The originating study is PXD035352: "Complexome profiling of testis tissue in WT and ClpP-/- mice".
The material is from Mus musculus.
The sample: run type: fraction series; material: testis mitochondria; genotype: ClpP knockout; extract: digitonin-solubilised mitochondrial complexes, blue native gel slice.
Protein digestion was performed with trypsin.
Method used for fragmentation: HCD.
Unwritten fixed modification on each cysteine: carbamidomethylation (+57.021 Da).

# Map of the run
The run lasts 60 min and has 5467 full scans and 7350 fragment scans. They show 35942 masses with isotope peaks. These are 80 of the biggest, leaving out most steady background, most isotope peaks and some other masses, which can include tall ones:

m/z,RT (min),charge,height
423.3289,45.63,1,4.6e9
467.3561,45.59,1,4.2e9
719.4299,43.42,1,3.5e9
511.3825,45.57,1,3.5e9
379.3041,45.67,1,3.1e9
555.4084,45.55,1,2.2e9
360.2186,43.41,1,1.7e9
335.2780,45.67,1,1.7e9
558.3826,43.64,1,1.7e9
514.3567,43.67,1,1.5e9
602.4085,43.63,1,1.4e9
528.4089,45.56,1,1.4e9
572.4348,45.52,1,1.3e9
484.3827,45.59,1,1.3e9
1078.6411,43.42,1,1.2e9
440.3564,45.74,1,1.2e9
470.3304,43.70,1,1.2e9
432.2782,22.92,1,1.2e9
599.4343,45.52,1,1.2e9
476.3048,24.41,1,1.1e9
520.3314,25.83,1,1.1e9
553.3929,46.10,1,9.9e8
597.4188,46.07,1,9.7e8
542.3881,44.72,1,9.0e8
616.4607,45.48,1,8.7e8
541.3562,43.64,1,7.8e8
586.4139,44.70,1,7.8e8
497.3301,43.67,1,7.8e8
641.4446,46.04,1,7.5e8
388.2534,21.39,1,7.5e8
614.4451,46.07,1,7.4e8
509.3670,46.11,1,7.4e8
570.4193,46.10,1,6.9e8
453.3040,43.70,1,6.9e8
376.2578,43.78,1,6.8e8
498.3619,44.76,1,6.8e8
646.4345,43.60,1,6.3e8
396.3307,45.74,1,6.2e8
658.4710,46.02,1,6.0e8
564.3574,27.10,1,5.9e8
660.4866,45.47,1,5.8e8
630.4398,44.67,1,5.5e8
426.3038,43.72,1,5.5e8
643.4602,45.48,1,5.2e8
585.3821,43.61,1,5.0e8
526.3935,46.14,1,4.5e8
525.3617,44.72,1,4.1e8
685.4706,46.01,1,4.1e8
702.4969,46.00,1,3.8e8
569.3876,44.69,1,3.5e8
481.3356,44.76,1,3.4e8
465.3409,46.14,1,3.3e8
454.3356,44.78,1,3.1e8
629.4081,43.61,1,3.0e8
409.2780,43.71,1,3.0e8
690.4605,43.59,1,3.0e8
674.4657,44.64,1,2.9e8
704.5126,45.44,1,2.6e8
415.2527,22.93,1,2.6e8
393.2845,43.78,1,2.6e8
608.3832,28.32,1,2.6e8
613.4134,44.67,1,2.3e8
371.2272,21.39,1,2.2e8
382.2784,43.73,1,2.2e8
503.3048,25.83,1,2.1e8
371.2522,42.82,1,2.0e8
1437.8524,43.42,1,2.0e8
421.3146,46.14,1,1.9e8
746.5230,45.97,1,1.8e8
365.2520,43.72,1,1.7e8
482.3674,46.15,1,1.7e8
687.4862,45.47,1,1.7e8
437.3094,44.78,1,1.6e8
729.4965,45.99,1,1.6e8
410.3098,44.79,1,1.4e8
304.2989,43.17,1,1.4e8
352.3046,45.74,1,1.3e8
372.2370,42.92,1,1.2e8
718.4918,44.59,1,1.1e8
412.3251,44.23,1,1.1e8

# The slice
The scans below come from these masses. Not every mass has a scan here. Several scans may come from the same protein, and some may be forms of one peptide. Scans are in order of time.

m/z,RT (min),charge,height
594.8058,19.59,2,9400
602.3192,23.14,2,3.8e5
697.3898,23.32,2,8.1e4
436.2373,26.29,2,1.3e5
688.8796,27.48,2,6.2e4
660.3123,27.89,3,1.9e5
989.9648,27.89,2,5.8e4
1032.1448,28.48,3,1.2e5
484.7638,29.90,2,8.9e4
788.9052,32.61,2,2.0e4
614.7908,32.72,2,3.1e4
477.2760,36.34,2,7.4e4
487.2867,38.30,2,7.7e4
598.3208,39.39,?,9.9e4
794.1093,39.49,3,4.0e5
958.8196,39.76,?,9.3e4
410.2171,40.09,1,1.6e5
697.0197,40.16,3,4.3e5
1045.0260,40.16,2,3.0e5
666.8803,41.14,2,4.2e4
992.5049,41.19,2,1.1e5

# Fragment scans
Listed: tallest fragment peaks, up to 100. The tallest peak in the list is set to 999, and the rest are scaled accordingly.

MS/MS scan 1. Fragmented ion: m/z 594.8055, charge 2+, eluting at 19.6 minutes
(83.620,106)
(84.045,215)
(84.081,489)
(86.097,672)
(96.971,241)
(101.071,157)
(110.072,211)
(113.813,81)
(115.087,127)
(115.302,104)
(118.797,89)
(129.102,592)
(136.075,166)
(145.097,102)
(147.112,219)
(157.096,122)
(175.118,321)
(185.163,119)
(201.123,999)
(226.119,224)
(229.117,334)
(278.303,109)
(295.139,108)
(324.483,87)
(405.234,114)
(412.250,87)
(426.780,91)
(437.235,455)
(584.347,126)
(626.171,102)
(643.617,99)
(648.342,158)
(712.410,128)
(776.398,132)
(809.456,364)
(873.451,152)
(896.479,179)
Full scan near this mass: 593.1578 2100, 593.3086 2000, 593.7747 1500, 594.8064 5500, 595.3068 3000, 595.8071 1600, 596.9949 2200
Best hit: DLSPQQM[+15.9949]VVR (near certain)
Source protein: Histidine--tRNA ligase, mitochondrial (Hars2, Q99KK9)
Identified fragments:
201.123: a(2)
86.097: immonium L/I
437.235: y(7)^2
809.456: y(7)-CH4SO
229.117: b(2)
175.118: y(1)
84.045: immonium Q-NH3
648.342: y(5)
101.071: immonium Q
873.451: y(7)
776.398: y(6)
584.347: y(5)-CH4SO
405.234: y(7)-CH4SO^2

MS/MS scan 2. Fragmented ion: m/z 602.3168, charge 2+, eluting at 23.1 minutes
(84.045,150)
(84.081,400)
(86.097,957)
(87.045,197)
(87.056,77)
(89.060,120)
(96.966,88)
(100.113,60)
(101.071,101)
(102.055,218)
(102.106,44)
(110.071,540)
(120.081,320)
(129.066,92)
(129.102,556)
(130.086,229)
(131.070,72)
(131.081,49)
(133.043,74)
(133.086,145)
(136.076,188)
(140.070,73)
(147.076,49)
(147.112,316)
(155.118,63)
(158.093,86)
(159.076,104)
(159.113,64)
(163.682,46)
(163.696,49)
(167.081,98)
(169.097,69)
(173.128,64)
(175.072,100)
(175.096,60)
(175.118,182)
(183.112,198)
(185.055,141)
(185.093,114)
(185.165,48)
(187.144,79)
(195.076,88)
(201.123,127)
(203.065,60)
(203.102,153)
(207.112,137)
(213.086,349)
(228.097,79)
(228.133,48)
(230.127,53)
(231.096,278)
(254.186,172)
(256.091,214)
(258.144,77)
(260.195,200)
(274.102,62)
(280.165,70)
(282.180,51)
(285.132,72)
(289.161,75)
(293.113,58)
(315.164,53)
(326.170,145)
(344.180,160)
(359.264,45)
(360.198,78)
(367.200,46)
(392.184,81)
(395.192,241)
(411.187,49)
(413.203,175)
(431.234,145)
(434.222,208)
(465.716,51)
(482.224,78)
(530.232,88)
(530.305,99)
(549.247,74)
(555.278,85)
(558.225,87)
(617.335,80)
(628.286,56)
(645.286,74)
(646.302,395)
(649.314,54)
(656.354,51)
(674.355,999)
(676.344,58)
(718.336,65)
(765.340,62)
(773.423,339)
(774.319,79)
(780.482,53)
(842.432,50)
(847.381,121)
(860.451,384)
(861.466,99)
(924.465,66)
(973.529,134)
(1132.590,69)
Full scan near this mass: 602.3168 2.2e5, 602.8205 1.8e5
Best hit: ETLSVGSVAAGGR (very likely)
Source protein: Histidine--tRNA ligase, mitochondrial (Hars2, Q99KK9)
Identified fragments:
674.355: y(8)
86.097: immonium L/I
860.451: y(10)
213.086: b(2)-H2O
773.423: y(9)
231.096: b(2)
102.055: a(1)
175.118: y(1)
413.203: b(4)-H2O
344.180: b(3)
203.102: a(2)
84.045: immonium E-H2O
326.170: b(3)-H2O
431.234: y(5)
973.529: y(11)
530.305: y(6)
158.093: y(1)-NH3
617.335: y(7)
360.198: y(4)
258.144: int SVA
289.161: y(3)
315.164: int GSVA

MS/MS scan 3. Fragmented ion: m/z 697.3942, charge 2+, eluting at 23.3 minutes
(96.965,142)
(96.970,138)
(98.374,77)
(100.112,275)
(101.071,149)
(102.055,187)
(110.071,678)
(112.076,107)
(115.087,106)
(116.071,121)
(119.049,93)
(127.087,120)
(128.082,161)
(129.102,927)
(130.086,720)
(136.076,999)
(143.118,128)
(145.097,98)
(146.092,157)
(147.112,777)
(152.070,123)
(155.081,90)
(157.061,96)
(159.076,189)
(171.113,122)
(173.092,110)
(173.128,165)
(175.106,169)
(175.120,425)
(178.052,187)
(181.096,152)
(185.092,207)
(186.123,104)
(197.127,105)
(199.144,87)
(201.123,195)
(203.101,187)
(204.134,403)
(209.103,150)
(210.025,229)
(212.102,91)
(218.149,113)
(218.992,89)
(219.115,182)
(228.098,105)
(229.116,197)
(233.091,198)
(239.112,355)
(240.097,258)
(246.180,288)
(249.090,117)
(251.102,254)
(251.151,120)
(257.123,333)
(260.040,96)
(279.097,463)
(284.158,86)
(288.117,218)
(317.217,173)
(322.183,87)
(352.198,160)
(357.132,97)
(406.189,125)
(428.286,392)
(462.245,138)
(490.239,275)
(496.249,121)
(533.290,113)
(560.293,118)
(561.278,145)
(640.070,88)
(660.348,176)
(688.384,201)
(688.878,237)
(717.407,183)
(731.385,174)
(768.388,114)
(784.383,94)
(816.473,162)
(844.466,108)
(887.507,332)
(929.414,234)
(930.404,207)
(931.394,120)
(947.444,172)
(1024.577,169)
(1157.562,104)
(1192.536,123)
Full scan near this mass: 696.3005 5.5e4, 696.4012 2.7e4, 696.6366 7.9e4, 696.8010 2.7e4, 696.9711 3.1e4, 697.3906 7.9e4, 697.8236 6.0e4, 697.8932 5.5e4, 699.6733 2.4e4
Best hit: QQIHAVALSEAVK (near certain)
Source protein: Solute carrier family 25, member 53 (Slc25a53, A2AF28)
Identified fragments:
129.102: y(1)-H2O
147.112: y(1)
130.086: y(1)-NH3
110.071: immonium H
239.112: b(2)-H2O
257.123: b(2)
887.507: y(9)
246.180: y(2)
490.239: b(4)-NH3
240.097: b(2)-NH3
688.878: precursor-NH3^2
288.117: int SEA
688.384: precursor-H2O^2
102.055: immonium E
717.407: y(7)
660.348: b(6)-NH3
731.385: b(7)-NH3
317.217: y(3)
1024.577: y(10)
816.473: y(8)
352.198: b(3)-H2O
101.071: a(1)
561.278: b(5)-NH3
560.293: b(5)-H2O
533.290: y(5)
844.466: b(8)-NH3

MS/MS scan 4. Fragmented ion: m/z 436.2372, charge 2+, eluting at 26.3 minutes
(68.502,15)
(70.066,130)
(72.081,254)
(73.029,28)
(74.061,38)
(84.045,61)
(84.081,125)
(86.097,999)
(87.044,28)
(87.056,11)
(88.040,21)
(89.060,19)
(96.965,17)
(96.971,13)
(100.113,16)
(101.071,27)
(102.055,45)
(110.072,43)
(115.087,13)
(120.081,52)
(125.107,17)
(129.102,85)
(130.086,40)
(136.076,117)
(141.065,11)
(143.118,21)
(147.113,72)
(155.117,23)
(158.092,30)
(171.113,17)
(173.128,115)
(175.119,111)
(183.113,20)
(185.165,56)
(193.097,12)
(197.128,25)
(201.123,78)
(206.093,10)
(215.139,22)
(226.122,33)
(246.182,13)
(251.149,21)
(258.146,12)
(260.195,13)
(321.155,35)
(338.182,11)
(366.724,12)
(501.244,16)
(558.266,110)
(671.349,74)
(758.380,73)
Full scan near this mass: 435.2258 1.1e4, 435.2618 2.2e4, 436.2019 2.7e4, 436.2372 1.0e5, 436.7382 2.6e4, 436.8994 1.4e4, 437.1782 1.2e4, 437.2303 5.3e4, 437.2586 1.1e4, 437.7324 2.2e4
Best hit: LSLGYYR (near certain)
Source protein: Solute carrier family 25, member 53 (Slc25a53, A2AF28)
Identified fragments:
86.097: immonium L/I
136.076: immonium Y
173.128: a(2)
175.119: y(1)
558.266: y(4)
201.123: b(2)
671.349: y(5)
758.380: y(6)
321.155: y(2)-NH3
158.092: y(1)-NH3
143.118: int LG-CO
183.113: b(2)-H2O
171.113: int LG
501.244: y(3)
258.146: int SLG
338.182: y(2)

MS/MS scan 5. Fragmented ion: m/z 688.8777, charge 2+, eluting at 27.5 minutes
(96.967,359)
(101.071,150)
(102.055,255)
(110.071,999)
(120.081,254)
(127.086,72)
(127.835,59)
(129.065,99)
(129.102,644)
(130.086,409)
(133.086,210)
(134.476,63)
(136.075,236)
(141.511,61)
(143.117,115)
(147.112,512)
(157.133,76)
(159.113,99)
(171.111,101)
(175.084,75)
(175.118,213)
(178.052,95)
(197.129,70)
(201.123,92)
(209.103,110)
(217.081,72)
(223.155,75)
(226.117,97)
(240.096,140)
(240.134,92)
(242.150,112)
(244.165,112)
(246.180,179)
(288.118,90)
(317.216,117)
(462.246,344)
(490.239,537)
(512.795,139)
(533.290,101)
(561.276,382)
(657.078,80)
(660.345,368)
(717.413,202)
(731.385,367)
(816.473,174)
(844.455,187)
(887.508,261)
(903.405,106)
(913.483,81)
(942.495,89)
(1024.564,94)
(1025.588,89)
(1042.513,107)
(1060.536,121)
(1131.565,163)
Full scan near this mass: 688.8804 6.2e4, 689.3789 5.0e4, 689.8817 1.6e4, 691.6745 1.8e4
Relative to scan 3, the neutral mass is about 17.03 Da lighter. Shared peaks include scan 3's y(1), y(2), y(3), y(5), y(7), y(8), y(9) and y(10). Shifted by that mass: that scan's b(2) to 240.096.
Best hit: [-17.0265]-QQIHAVALSEAVK (near certain)
Source protein: Solute carrier family 25, member 53 (Slc25a53, A2AF28)
Identified fragments:
110.071: immonium H
129.102: y(1)-H2O
490.239: b(4)
147.112: y(1)
130.086: y(1)-NH3
561.276: b(5)
660.345: b(6)
731.385: b(7)
462.246: a(4)
887.508: y(9)
102.055: immonium E
717.413: y(7)
844.455: b(8)
246.180: y(2)
816.473: y(8)
1131.565: b(11)
101.071: immonium Q
240.096: b(2)
512.795: y(10)^2
1060.536: b(10)
317.216: y(3)
143.117: int AV-CO
242.150: int QI
209.103: int HA
1042.513: b(10)-H2O
171.111: int AV
533.290: y(5)
1024.564: y(10)
201.123: int LS
288.118: int SEA
913.483: b(9)-H2O
217.081: int SE

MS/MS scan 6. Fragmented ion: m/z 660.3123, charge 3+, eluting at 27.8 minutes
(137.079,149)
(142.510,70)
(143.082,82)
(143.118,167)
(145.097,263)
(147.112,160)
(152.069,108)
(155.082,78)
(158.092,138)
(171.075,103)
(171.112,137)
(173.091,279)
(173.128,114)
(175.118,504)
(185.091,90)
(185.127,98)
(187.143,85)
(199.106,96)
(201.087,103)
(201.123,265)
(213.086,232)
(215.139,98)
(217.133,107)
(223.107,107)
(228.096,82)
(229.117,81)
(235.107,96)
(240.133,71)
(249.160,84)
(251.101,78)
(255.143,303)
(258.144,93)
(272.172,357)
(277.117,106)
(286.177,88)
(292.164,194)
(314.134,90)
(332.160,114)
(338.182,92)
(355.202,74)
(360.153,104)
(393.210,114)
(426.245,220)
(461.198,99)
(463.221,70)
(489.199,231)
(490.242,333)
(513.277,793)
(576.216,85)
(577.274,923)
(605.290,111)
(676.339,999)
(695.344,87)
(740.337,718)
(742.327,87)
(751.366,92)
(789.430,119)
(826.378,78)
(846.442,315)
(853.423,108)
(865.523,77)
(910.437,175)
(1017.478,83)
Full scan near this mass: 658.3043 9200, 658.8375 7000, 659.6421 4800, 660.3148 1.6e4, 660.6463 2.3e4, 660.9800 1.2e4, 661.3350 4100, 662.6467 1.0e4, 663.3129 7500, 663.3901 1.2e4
Best hit: YKTPDFESTGLYSAM[+15.9949]PR (near certain)
Source protein: Glycine amidinotransferase, mitochondrial (Gatm, Q9D964)
Identified fragments:
676.339: y(6)-CH4SO
577.274: y(5)
513.277: y(5)-CH4SO
740.337: y(6)
175.118: y(1)
272.172: y(2)
490.242: y(4)
846.442: y(8)-CH4SO
255.143: y(2)-NH3
489.199: int PDFE
426.245: y(4)-CH4SO
292.164: b(2)
910.437: y(8)
158.092: y(1)-NH3
393.210: b(3)
605.290: b(5)
853.423: y(7)
360.153: int PDF
461.198: int TPDF
314.134: int TPD

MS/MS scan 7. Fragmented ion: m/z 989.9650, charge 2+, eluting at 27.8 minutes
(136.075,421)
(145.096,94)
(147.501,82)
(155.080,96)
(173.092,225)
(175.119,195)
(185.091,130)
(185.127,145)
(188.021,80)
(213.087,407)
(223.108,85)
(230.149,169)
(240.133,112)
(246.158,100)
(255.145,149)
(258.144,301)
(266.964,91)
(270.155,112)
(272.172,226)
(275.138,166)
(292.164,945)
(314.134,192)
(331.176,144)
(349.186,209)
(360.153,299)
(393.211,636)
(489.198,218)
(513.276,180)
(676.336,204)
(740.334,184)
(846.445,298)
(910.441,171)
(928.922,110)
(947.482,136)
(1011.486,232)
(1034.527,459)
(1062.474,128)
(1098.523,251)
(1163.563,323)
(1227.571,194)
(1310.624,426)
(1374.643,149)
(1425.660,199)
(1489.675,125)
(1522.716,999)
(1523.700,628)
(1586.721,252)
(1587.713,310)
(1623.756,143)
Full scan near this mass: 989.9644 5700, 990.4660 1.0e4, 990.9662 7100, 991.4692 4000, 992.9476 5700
Same neutral mass as scan 6, at another charge and at about the same time. The peaks in common include scan 6's b(2), b(3), y(1), y(2), y(6) and y(8).
Best hit: YKTPDFESTGLYSAM[+15.9949]PR (near certain)
Source protein: Glycine amidinotransferase, mitochondrial (Gatm, Q9D964)
Identified fragments:
1522.716: y(14)-CH4SO
292.164: b(2)
393.211: b(3)
1034.527: y(10)-CH4SO
1310.624: y(12)-CH4SO
136.075: immonium Y
1163.563: y(11)-CH4SO
1587.713: y(14) isotope
360.153: int PDF
846.445: y(8)-CH4SO
1586.721: y(14)
1098.523: y(10)
1011.486: y(9)
272.172: y(2)
489.198: int PDFE
676.336: y(6)-CH4SO
1425.660: y(13)-CH4SO
175.119: y(1)
1227.571: y(11)
314.134: int TPD
740.334: y(6)
513.276: y(5)-CH4SO
910.441: y(8)
275.138: b(2)-NH3
255.145: y(2)-NH3
1374.643: y(12)
1623.756: y(15)-CH4SO
1489.675: b(13)

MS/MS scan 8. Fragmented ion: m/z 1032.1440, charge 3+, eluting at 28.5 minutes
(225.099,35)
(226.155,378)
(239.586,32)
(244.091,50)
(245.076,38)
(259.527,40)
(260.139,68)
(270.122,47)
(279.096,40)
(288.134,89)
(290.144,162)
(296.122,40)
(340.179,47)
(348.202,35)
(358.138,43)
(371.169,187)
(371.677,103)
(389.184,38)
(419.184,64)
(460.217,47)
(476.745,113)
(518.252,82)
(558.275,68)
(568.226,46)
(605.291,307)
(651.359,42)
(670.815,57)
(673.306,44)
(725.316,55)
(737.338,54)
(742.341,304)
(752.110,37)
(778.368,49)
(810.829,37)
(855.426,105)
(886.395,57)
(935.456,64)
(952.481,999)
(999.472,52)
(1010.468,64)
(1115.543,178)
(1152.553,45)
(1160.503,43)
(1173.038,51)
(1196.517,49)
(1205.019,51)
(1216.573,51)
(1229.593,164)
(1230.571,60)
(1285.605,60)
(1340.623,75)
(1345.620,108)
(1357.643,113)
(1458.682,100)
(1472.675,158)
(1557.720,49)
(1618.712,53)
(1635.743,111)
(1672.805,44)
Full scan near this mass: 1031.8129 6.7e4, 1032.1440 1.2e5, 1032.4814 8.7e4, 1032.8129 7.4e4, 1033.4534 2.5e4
Best hit: WTTAPKPTM[+15.9949]ADELYDQNYPIHSVEDR picked at isotope +1 (near certain)
Source protein: Glycine amidinotransferase, mitochondrial (Gatm, Q9D964)
Identified fragments:
952.481: y(8)
226.155: int PK
605.291: y(5)
742.341: y(6)
371.169: b(3)-H2O
1115.543: y(9)
1229.593: y(10)
290.144: y(2)
1472.675: y(12)
476.745: y(8)^2
1357.643: y(11)
1635.743: y(13)
1345.620: b(12)
855.426: y(7)
371.677: y(6)^2
1458.682: b(13)
288.134: b(2)
518.252: y(4)
1340.623: y(11)-NH3
558.275: y(9)^2
260.139: a(2)
419.184: y(3)
935.456: y(8)-NH3
670.815: y(11)-NH3^2
725.316: y(6)-NH3
1618.712: y(13)-NH3
1216.573: b(11)
1173.038: y(20)-CH4SO^2
1205.019: y(20)^2
244.091: int DQ
1196.517: y(20)-NH3^2
460.217: b(4)
270.122: b(2)-H2O
673.306: b(12)^2
279.096: int YD
245.076: int DE
389.184: b(3)
348.202: int PIH
225.099: int HS

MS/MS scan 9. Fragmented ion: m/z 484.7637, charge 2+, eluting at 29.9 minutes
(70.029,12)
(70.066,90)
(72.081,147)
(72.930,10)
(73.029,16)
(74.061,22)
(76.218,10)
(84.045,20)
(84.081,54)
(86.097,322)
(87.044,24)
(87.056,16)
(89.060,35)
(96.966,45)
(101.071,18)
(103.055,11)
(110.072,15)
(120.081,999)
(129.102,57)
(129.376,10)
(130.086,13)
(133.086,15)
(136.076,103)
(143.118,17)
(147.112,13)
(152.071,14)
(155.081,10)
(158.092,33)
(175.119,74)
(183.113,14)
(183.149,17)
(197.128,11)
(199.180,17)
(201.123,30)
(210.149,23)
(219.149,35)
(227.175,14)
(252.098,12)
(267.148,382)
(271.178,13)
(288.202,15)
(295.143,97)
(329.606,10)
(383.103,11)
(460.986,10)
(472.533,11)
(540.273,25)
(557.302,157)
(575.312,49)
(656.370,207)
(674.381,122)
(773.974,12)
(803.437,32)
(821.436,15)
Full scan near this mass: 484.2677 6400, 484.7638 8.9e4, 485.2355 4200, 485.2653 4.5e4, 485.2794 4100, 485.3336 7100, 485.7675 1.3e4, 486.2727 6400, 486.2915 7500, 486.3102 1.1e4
Best hit: FFKEEIR (very likely)
Source protein: Divergent protein kinase domain 2B (Dipk2b, Q8C3I9)
Identified fragments:
120.081: immonium F
267.148: a(2)
86.097: immonium L/I
656.370: y(5)-H2O
674.381: y(5)
295.143: b(2)
175.119: y(1)
84.081: immonium K-NH3
158.092: y(1)-NH3
803.437: y(6)-H2O
84.045: immonium E-H2O
288.202: y(2)
271.178: y(2)-NH3

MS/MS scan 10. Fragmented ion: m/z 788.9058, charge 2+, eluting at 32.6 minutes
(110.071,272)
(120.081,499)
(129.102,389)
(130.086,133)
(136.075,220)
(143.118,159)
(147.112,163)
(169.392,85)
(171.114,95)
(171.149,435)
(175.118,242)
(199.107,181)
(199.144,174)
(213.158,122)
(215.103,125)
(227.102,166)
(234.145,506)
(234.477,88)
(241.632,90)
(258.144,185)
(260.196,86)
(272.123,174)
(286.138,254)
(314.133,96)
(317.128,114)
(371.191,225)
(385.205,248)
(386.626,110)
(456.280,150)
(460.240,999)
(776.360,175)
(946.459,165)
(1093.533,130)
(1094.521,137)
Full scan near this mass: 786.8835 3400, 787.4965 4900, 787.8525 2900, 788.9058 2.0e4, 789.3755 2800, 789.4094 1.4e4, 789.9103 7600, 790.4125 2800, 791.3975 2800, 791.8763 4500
Best hit: VVDGIFAVCGVPESK (near certain)
Source protein: Histidine--tRNA ligase, mitochondrial (Hars2, Q99KK9)
Identified fragments:
460.240: y(4)
234.145: y(2)
120.081: immonium F
171.149: a(2)
129.102: y(1)-H2O
286.138: int DGI
385.205: int VDGI
371.191: b(4)
199.107: int PE-CO
776.360: y(7)
199.144: b(2)
272.123: int VDG
227.102: int PE
946.459: y(9)
147.112: y(1)
143.118: int GI-CO
130.086: y(1)-NH3
1093.533: y(10)
215.103: int VD
317.128: int VCG
314.133: int PES
171.114: int GI

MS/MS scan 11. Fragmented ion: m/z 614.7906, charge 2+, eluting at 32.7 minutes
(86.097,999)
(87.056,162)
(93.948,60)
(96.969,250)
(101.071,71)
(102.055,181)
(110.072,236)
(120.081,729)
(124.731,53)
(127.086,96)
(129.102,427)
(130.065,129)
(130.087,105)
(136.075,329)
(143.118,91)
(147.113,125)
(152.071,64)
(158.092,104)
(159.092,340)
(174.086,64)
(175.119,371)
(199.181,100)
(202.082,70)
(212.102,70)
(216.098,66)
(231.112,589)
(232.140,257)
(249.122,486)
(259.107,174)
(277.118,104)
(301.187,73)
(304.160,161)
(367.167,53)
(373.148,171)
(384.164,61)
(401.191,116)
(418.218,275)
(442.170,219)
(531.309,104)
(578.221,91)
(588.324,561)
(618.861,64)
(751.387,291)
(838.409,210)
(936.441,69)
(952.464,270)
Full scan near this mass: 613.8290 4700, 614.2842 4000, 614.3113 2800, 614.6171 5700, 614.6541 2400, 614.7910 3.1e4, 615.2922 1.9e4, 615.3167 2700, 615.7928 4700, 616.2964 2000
Best hit: EFNSYGLWGR (near certain)
Source protein: Solute carrier family 25, member 53 (Slc25a53, A2AF28)
Identified fragments:
86.097: immonium L/I
120.081: immonium F
588.324: y(5)
249.122: a(2)
175.119: y(1)
159.092: immonium W
136.075: immonium Y
751.387: y(6)
418.218: y(3)
952.464: y(8)
232.140: y(2)
102.055: a(1)
259.107: b(2)-H2O
373.148: b(3)-H2O
87.056: immonium N
401.191: y(3)-NH3
277.118: b(2)
158.092: y(1)-NH3
202.082: int NS
174.086: int NS-CO

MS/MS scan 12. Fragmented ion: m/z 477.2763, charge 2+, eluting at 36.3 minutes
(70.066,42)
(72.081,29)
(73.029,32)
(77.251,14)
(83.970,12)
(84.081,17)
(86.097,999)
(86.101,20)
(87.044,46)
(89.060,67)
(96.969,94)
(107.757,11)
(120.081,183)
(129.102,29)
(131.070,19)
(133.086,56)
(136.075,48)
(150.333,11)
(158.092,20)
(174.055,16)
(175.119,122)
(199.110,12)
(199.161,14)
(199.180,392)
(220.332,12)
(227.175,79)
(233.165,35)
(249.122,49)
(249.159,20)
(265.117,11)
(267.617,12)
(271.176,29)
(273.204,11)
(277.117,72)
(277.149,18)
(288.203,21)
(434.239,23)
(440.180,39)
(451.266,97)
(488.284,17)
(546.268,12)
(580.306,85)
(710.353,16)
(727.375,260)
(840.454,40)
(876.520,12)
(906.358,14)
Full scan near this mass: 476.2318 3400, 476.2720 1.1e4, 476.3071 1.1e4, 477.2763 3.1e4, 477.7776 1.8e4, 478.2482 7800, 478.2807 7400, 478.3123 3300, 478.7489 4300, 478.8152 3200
Best hit: LLFEYLR (near certain)
Source protein: Histidine--tRNA ligase, mitochondrial (Hars2, Q99KK9)
Identified fragments:
86.097: immonium L/I
199.180: a(2)
727.375: y(5)
120.081: immonium F
175.119: y(1)
451.266: y(3)
580.306: y(4)
227.175: b(2)
277.117: int FE
249.122: int FE-CO
136.075: immonium Y
840.454: y(6)
440.180: int FEY
271.176: y(2)-NH3
434.239: y(3)-NH3
288.203: y(2)
158.092: y(1)-NH3
710.353: y(5)-NH3

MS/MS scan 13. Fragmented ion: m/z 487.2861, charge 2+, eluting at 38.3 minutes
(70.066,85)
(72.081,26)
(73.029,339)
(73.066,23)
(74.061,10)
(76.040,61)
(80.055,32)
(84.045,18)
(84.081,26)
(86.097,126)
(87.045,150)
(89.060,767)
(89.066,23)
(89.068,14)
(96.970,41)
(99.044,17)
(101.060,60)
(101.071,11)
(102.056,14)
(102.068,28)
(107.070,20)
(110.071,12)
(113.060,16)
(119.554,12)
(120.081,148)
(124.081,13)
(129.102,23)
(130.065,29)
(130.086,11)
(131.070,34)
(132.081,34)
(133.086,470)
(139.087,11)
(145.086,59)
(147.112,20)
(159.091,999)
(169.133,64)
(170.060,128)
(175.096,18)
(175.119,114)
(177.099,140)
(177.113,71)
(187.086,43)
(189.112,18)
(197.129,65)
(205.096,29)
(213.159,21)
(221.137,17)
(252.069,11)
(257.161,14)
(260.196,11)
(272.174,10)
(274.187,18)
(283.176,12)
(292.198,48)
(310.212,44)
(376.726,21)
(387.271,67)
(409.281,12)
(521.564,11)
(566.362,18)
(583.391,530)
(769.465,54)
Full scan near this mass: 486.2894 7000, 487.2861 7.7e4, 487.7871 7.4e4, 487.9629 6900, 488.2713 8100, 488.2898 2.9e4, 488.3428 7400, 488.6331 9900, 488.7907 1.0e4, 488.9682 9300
Best hit: GFWPVLVR (near certain)
Source protein: Solute carrier family 25, member 53 (Slc25a53, A2AF28)
Identified fragments:
159.091: immonium W
583.391: y(5)
120.081: immonium F
177.099: a(2)
86.097: immonium L/I
175.119: y(1)
70.066: immonium P
387.271: y(3)
197.129: int PV
169.133: int PV-CO
769.465: y(6)
292.198: y(5)^2
310.212: int PVL
187.086: b(2)-H2O
205.096: b(2)
72.081: immonium V
376.726: y(6)-NH3^2
213.159: int VL
274.187: y(2)
566.362: y(5)-NH3
257.161: y(2)-NH3
409.281: int PVLV

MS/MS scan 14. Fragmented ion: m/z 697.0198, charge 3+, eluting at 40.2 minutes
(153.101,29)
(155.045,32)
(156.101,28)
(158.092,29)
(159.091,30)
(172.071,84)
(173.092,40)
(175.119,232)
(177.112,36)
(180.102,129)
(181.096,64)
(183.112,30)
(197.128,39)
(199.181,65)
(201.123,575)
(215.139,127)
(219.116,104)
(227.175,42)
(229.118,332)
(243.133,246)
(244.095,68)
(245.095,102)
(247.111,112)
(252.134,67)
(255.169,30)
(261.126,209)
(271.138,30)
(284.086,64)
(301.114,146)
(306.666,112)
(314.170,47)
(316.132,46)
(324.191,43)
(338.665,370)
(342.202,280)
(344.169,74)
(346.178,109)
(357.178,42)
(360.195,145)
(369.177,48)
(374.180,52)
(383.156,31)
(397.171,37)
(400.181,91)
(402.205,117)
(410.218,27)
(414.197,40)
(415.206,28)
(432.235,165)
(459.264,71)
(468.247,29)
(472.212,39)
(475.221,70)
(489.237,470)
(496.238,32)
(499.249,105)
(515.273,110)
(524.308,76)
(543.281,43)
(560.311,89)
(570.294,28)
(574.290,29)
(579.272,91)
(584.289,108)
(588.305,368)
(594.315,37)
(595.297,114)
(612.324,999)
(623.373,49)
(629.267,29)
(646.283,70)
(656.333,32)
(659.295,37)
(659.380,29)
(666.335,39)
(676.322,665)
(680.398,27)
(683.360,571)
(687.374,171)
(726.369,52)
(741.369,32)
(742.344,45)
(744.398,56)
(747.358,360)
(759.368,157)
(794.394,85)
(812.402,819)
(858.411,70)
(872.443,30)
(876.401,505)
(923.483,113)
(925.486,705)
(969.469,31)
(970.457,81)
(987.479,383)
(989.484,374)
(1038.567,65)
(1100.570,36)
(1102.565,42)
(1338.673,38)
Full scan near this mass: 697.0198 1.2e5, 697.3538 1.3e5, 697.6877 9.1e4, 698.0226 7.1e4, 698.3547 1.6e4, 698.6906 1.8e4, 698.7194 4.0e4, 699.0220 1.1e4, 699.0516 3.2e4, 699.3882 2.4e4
Best hit: DILM[+15.9949]VVGNEIIEAPM[+15.9949]AWR (near certain)
Source protein: Glycine amidinotransferase, mitochondrial (Gatm, Q9D964)
Identified fragments:
612.324: y(5)-CH4SO
812.402: y(7)-CH4SO
925.486: y(8)-CH4SO
676.322: y(5)
201.123: a(2)
683.360: y(6)-CH4SO
876.401: y(7)
489.237: b(4)
987.479: b(9)
989.484: y(8)
338.665: y(5)^2
588.305: b(5)
747.358: y(6)
229.118: b(2)
342.202: b(3)
243.133: int EI
175.119: y(1)
261.126: int LM[+15.9949]
687.374: b(6)
432.235: y(3)
301.114: int GNE
360.195: int LM[+15.9949]V
215.139: int EI-CO
923.483: b(9)-CH4SO
247.111: int M[+15.9949]V
306.666: y(5)-CH4SO^2
515.273: y(4)-CH4SO
346.178: int M[+15.9949]VV
219.116: int M[+15.9949]V-CO
245.095: int PM[+15.9949]
400.181: int VGNE
579.272: y(4)
560.311: a(5)
172.071: int GN
970.457: b(9)-NH3
524.308: b(5)-CH4SO
344.169: y(2)-NH3
459.264: int LM[+15.9949]VV
244.095: int NE
1038.567: y(9)-CH4SO
199.181: int IL-CO
744.398: b(7)
374.180: y(6)^2
623.373: b(6)-CH4SO
314.170: int IEA
316.132: int APM[+15.9949]
324.191: b(3)-H2O
1102.565: y(9)
227.175: int IL
357.178: int NEI
414.197: int GNEI
1338.673: y(12)-CH4SO
659.295: y(5)-NH3
1100.570: b(10)
969.469: b(9)-H2O
159.091: immonium W
271.138: int VGN
158.092: y(1)-NH3
659.380: a(6)
415.206: y(3)-NH3
570.294: b(5)-H2O
680.398: b(7)-CH4SO

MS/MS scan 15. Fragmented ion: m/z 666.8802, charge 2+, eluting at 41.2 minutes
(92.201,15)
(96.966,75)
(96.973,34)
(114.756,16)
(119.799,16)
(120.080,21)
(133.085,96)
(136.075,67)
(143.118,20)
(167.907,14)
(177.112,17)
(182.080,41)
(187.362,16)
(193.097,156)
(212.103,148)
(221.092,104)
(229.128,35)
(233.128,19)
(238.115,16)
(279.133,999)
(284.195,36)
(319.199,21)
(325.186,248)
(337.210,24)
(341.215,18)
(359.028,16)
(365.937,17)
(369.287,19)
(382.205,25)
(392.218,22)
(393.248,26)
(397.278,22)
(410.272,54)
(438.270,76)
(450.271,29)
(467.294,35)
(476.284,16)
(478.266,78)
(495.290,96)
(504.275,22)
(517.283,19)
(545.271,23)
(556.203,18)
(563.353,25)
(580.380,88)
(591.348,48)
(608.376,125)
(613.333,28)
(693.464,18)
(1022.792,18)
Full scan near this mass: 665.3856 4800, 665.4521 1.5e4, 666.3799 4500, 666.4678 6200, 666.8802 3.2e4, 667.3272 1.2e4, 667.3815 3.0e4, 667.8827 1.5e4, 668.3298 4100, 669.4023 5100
Best hit: GYIPNLLGIIPY (toss-up)
Source protein: Mitochondrial adenyl nucleotide antiporter SLC25A24 (Slc25a24, Q8BMD8), if the peptide is right
Identified fragments:
279.133: y(2)
325.186: int IPN
193.097: a(2)
212.103: int PN
608.376: int PNLLGI
221.092: b(2)
495.290: int PNLLG
438.270: int IPNL
136.075: immonium Y
182.080: y(1)
284.195: int LLG
545.271: b(5)
392.218: y(3)
397.278: int LLGI

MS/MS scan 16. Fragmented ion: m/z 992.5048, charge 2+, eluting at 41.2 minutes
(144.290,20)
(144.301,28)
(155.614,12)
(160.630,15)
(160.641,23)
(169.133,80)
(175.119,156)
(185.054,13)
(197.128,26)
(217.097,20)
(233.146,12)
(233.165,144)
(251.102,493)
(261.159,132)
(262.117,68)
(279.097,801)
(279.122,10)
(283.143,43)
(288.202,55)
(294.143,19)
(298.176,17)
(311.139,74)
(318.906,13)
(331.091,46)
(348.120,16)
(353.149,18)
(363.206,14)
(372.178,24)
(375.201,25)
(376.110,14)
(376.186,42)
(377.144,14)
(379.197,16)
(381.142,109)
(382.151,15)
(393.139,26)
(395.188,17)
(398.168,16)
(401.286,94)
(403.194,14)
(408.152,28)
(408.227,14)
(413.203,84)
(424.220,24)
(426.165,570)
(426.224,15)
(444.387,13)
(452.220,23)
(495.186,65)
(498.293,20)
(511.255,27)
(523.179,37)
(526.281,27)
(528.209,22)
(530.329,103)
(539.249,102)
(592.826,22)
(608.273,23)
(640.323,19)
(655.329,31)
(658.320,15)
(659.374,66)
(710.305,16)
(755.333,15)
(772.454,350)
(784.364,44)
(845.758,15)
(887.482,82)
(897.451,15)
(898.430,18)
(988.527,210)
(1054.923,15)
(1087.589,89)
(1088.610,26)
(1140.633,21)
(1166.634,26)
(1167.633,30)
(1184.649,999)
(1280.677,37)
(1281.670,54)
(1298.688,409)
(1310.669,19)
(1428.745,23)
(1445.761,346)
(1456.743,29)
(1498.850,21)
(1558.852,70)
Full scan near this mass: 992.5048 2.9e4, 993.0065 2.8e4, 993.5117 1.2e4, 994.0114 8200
Best hit: DYFLFNPVTDIEEIIR (near certain)
Source protein: Mitochondrial adenyl nucleotide antiporter SLC25A24 (Slc25a24, Q8BMD8)
Identified fragments:
1184.649: y(10)
279.097: b(2)
426.165: b(3)
251.102: a(2)
1298.688: y(11)
772.454: y(6)
1445.761: y(12)
988.527: y(8)
175.119: y(1)
233.165: int FL-CO
261.159: int FL
530.329: y(4)
539.249: b(4)
401.286: y(3)
1087.589: y(9)
413.203: int PVTD
887.482: y(7)
169.133: int PV-CO
311.139: int YF
1558.852: y(13)
262.117: int FN
659.374: y(5)
288.202: y(2)
1281.670: y(11)-NH3
283.143: int YF-CO
1280.677: y(11)-H2O
655.329: int PVTDIE
1167.633: y(10)-NH3
408.152: b(3)-H2O
511.255: a(4)
1166.634: y(10)-H2O
197.128: int PV
375.201: int LFN
372.178: int IEE
424.220: int YFL
1428.745: y(12)-NH3
592.826: y(10)^2
298.176: int PVT
398.168: a(3)
408.227: int FLF

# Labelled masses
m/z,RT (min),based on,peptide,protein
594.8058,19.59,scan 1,DLSPQQM[+15.9949]VVR,Hars2
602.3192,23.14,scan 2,ETLSVGSVAAGGR,Hars2
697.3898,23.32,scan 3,QQIHAVALSEAVK,Slc25a53
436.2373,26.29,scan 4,LSLGYYR,Slc25a53
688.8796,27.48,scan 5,[-17.0265]-QQIHAVALSEAVK,Slc25a53
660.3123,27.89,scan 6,YKTPDFESTGLYSAM[+15.9949]PR,Gatm
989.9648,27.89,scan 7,YKTPDFESTGLYSAM[+15.9949]PR,Gatm
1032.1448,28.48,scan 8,WTTAPKPTM[+15.9949]ADELYDQNYPIHSVEDR picked at isotope +1,Gatm
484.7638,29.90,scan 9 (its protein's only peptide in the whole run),FFKEEIR,Dipk2b (rests on one peptide)
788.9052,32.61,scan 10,VVDGIFAVCGVPESK,Hars2
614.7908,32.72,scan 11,EFNSYGLWGR,Slc25a53
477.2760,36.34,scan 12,LLFEYLR,Hars2
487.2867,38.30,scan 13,GFWPVLVR,Slc25a53
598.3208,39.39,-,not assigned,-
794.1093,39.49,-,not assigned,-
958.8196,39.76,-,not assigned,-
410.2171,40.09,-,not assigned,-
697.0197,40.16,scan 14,DILM[+15.9949]VVGNEIIEAPM[+15.9949]AWR,Gatm
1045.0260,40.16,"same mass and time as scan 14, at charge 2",DILM[+15.9949]VVGNEIIEAPM[+15.9949]AWR,Gatm
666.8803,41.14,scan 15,GYIPNLLGIIPY (uncertain),"Slc25a24, if the peptide is right"
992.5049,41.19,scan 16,DYFLFNPVTDIEEIIR,Slc25a24

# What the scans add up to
- Scans 1, 2, 10 and 12: 4 peptides of Histidine--tRNA ligase, mitochondrial (Hars2, Q99KK9). These scans cover residues 64-73, 216-230, 304-310 and 350-362 of its 505 residues.
- Scans 3, 4, 5, 11 and 13: 4 peptides of Solute carrier family 25, member 53 (Slc25a53, A2AF28). These scans cover residues 95-107 and 200-224 of its 346 residues.
- Scans 6, 7, 8 and 14: 3 peptides of Glycine amidinotransferase, mitochondrial (Gatm, Q9D964). These scans cover residues 153-187 and 210-235 of its 423 residues.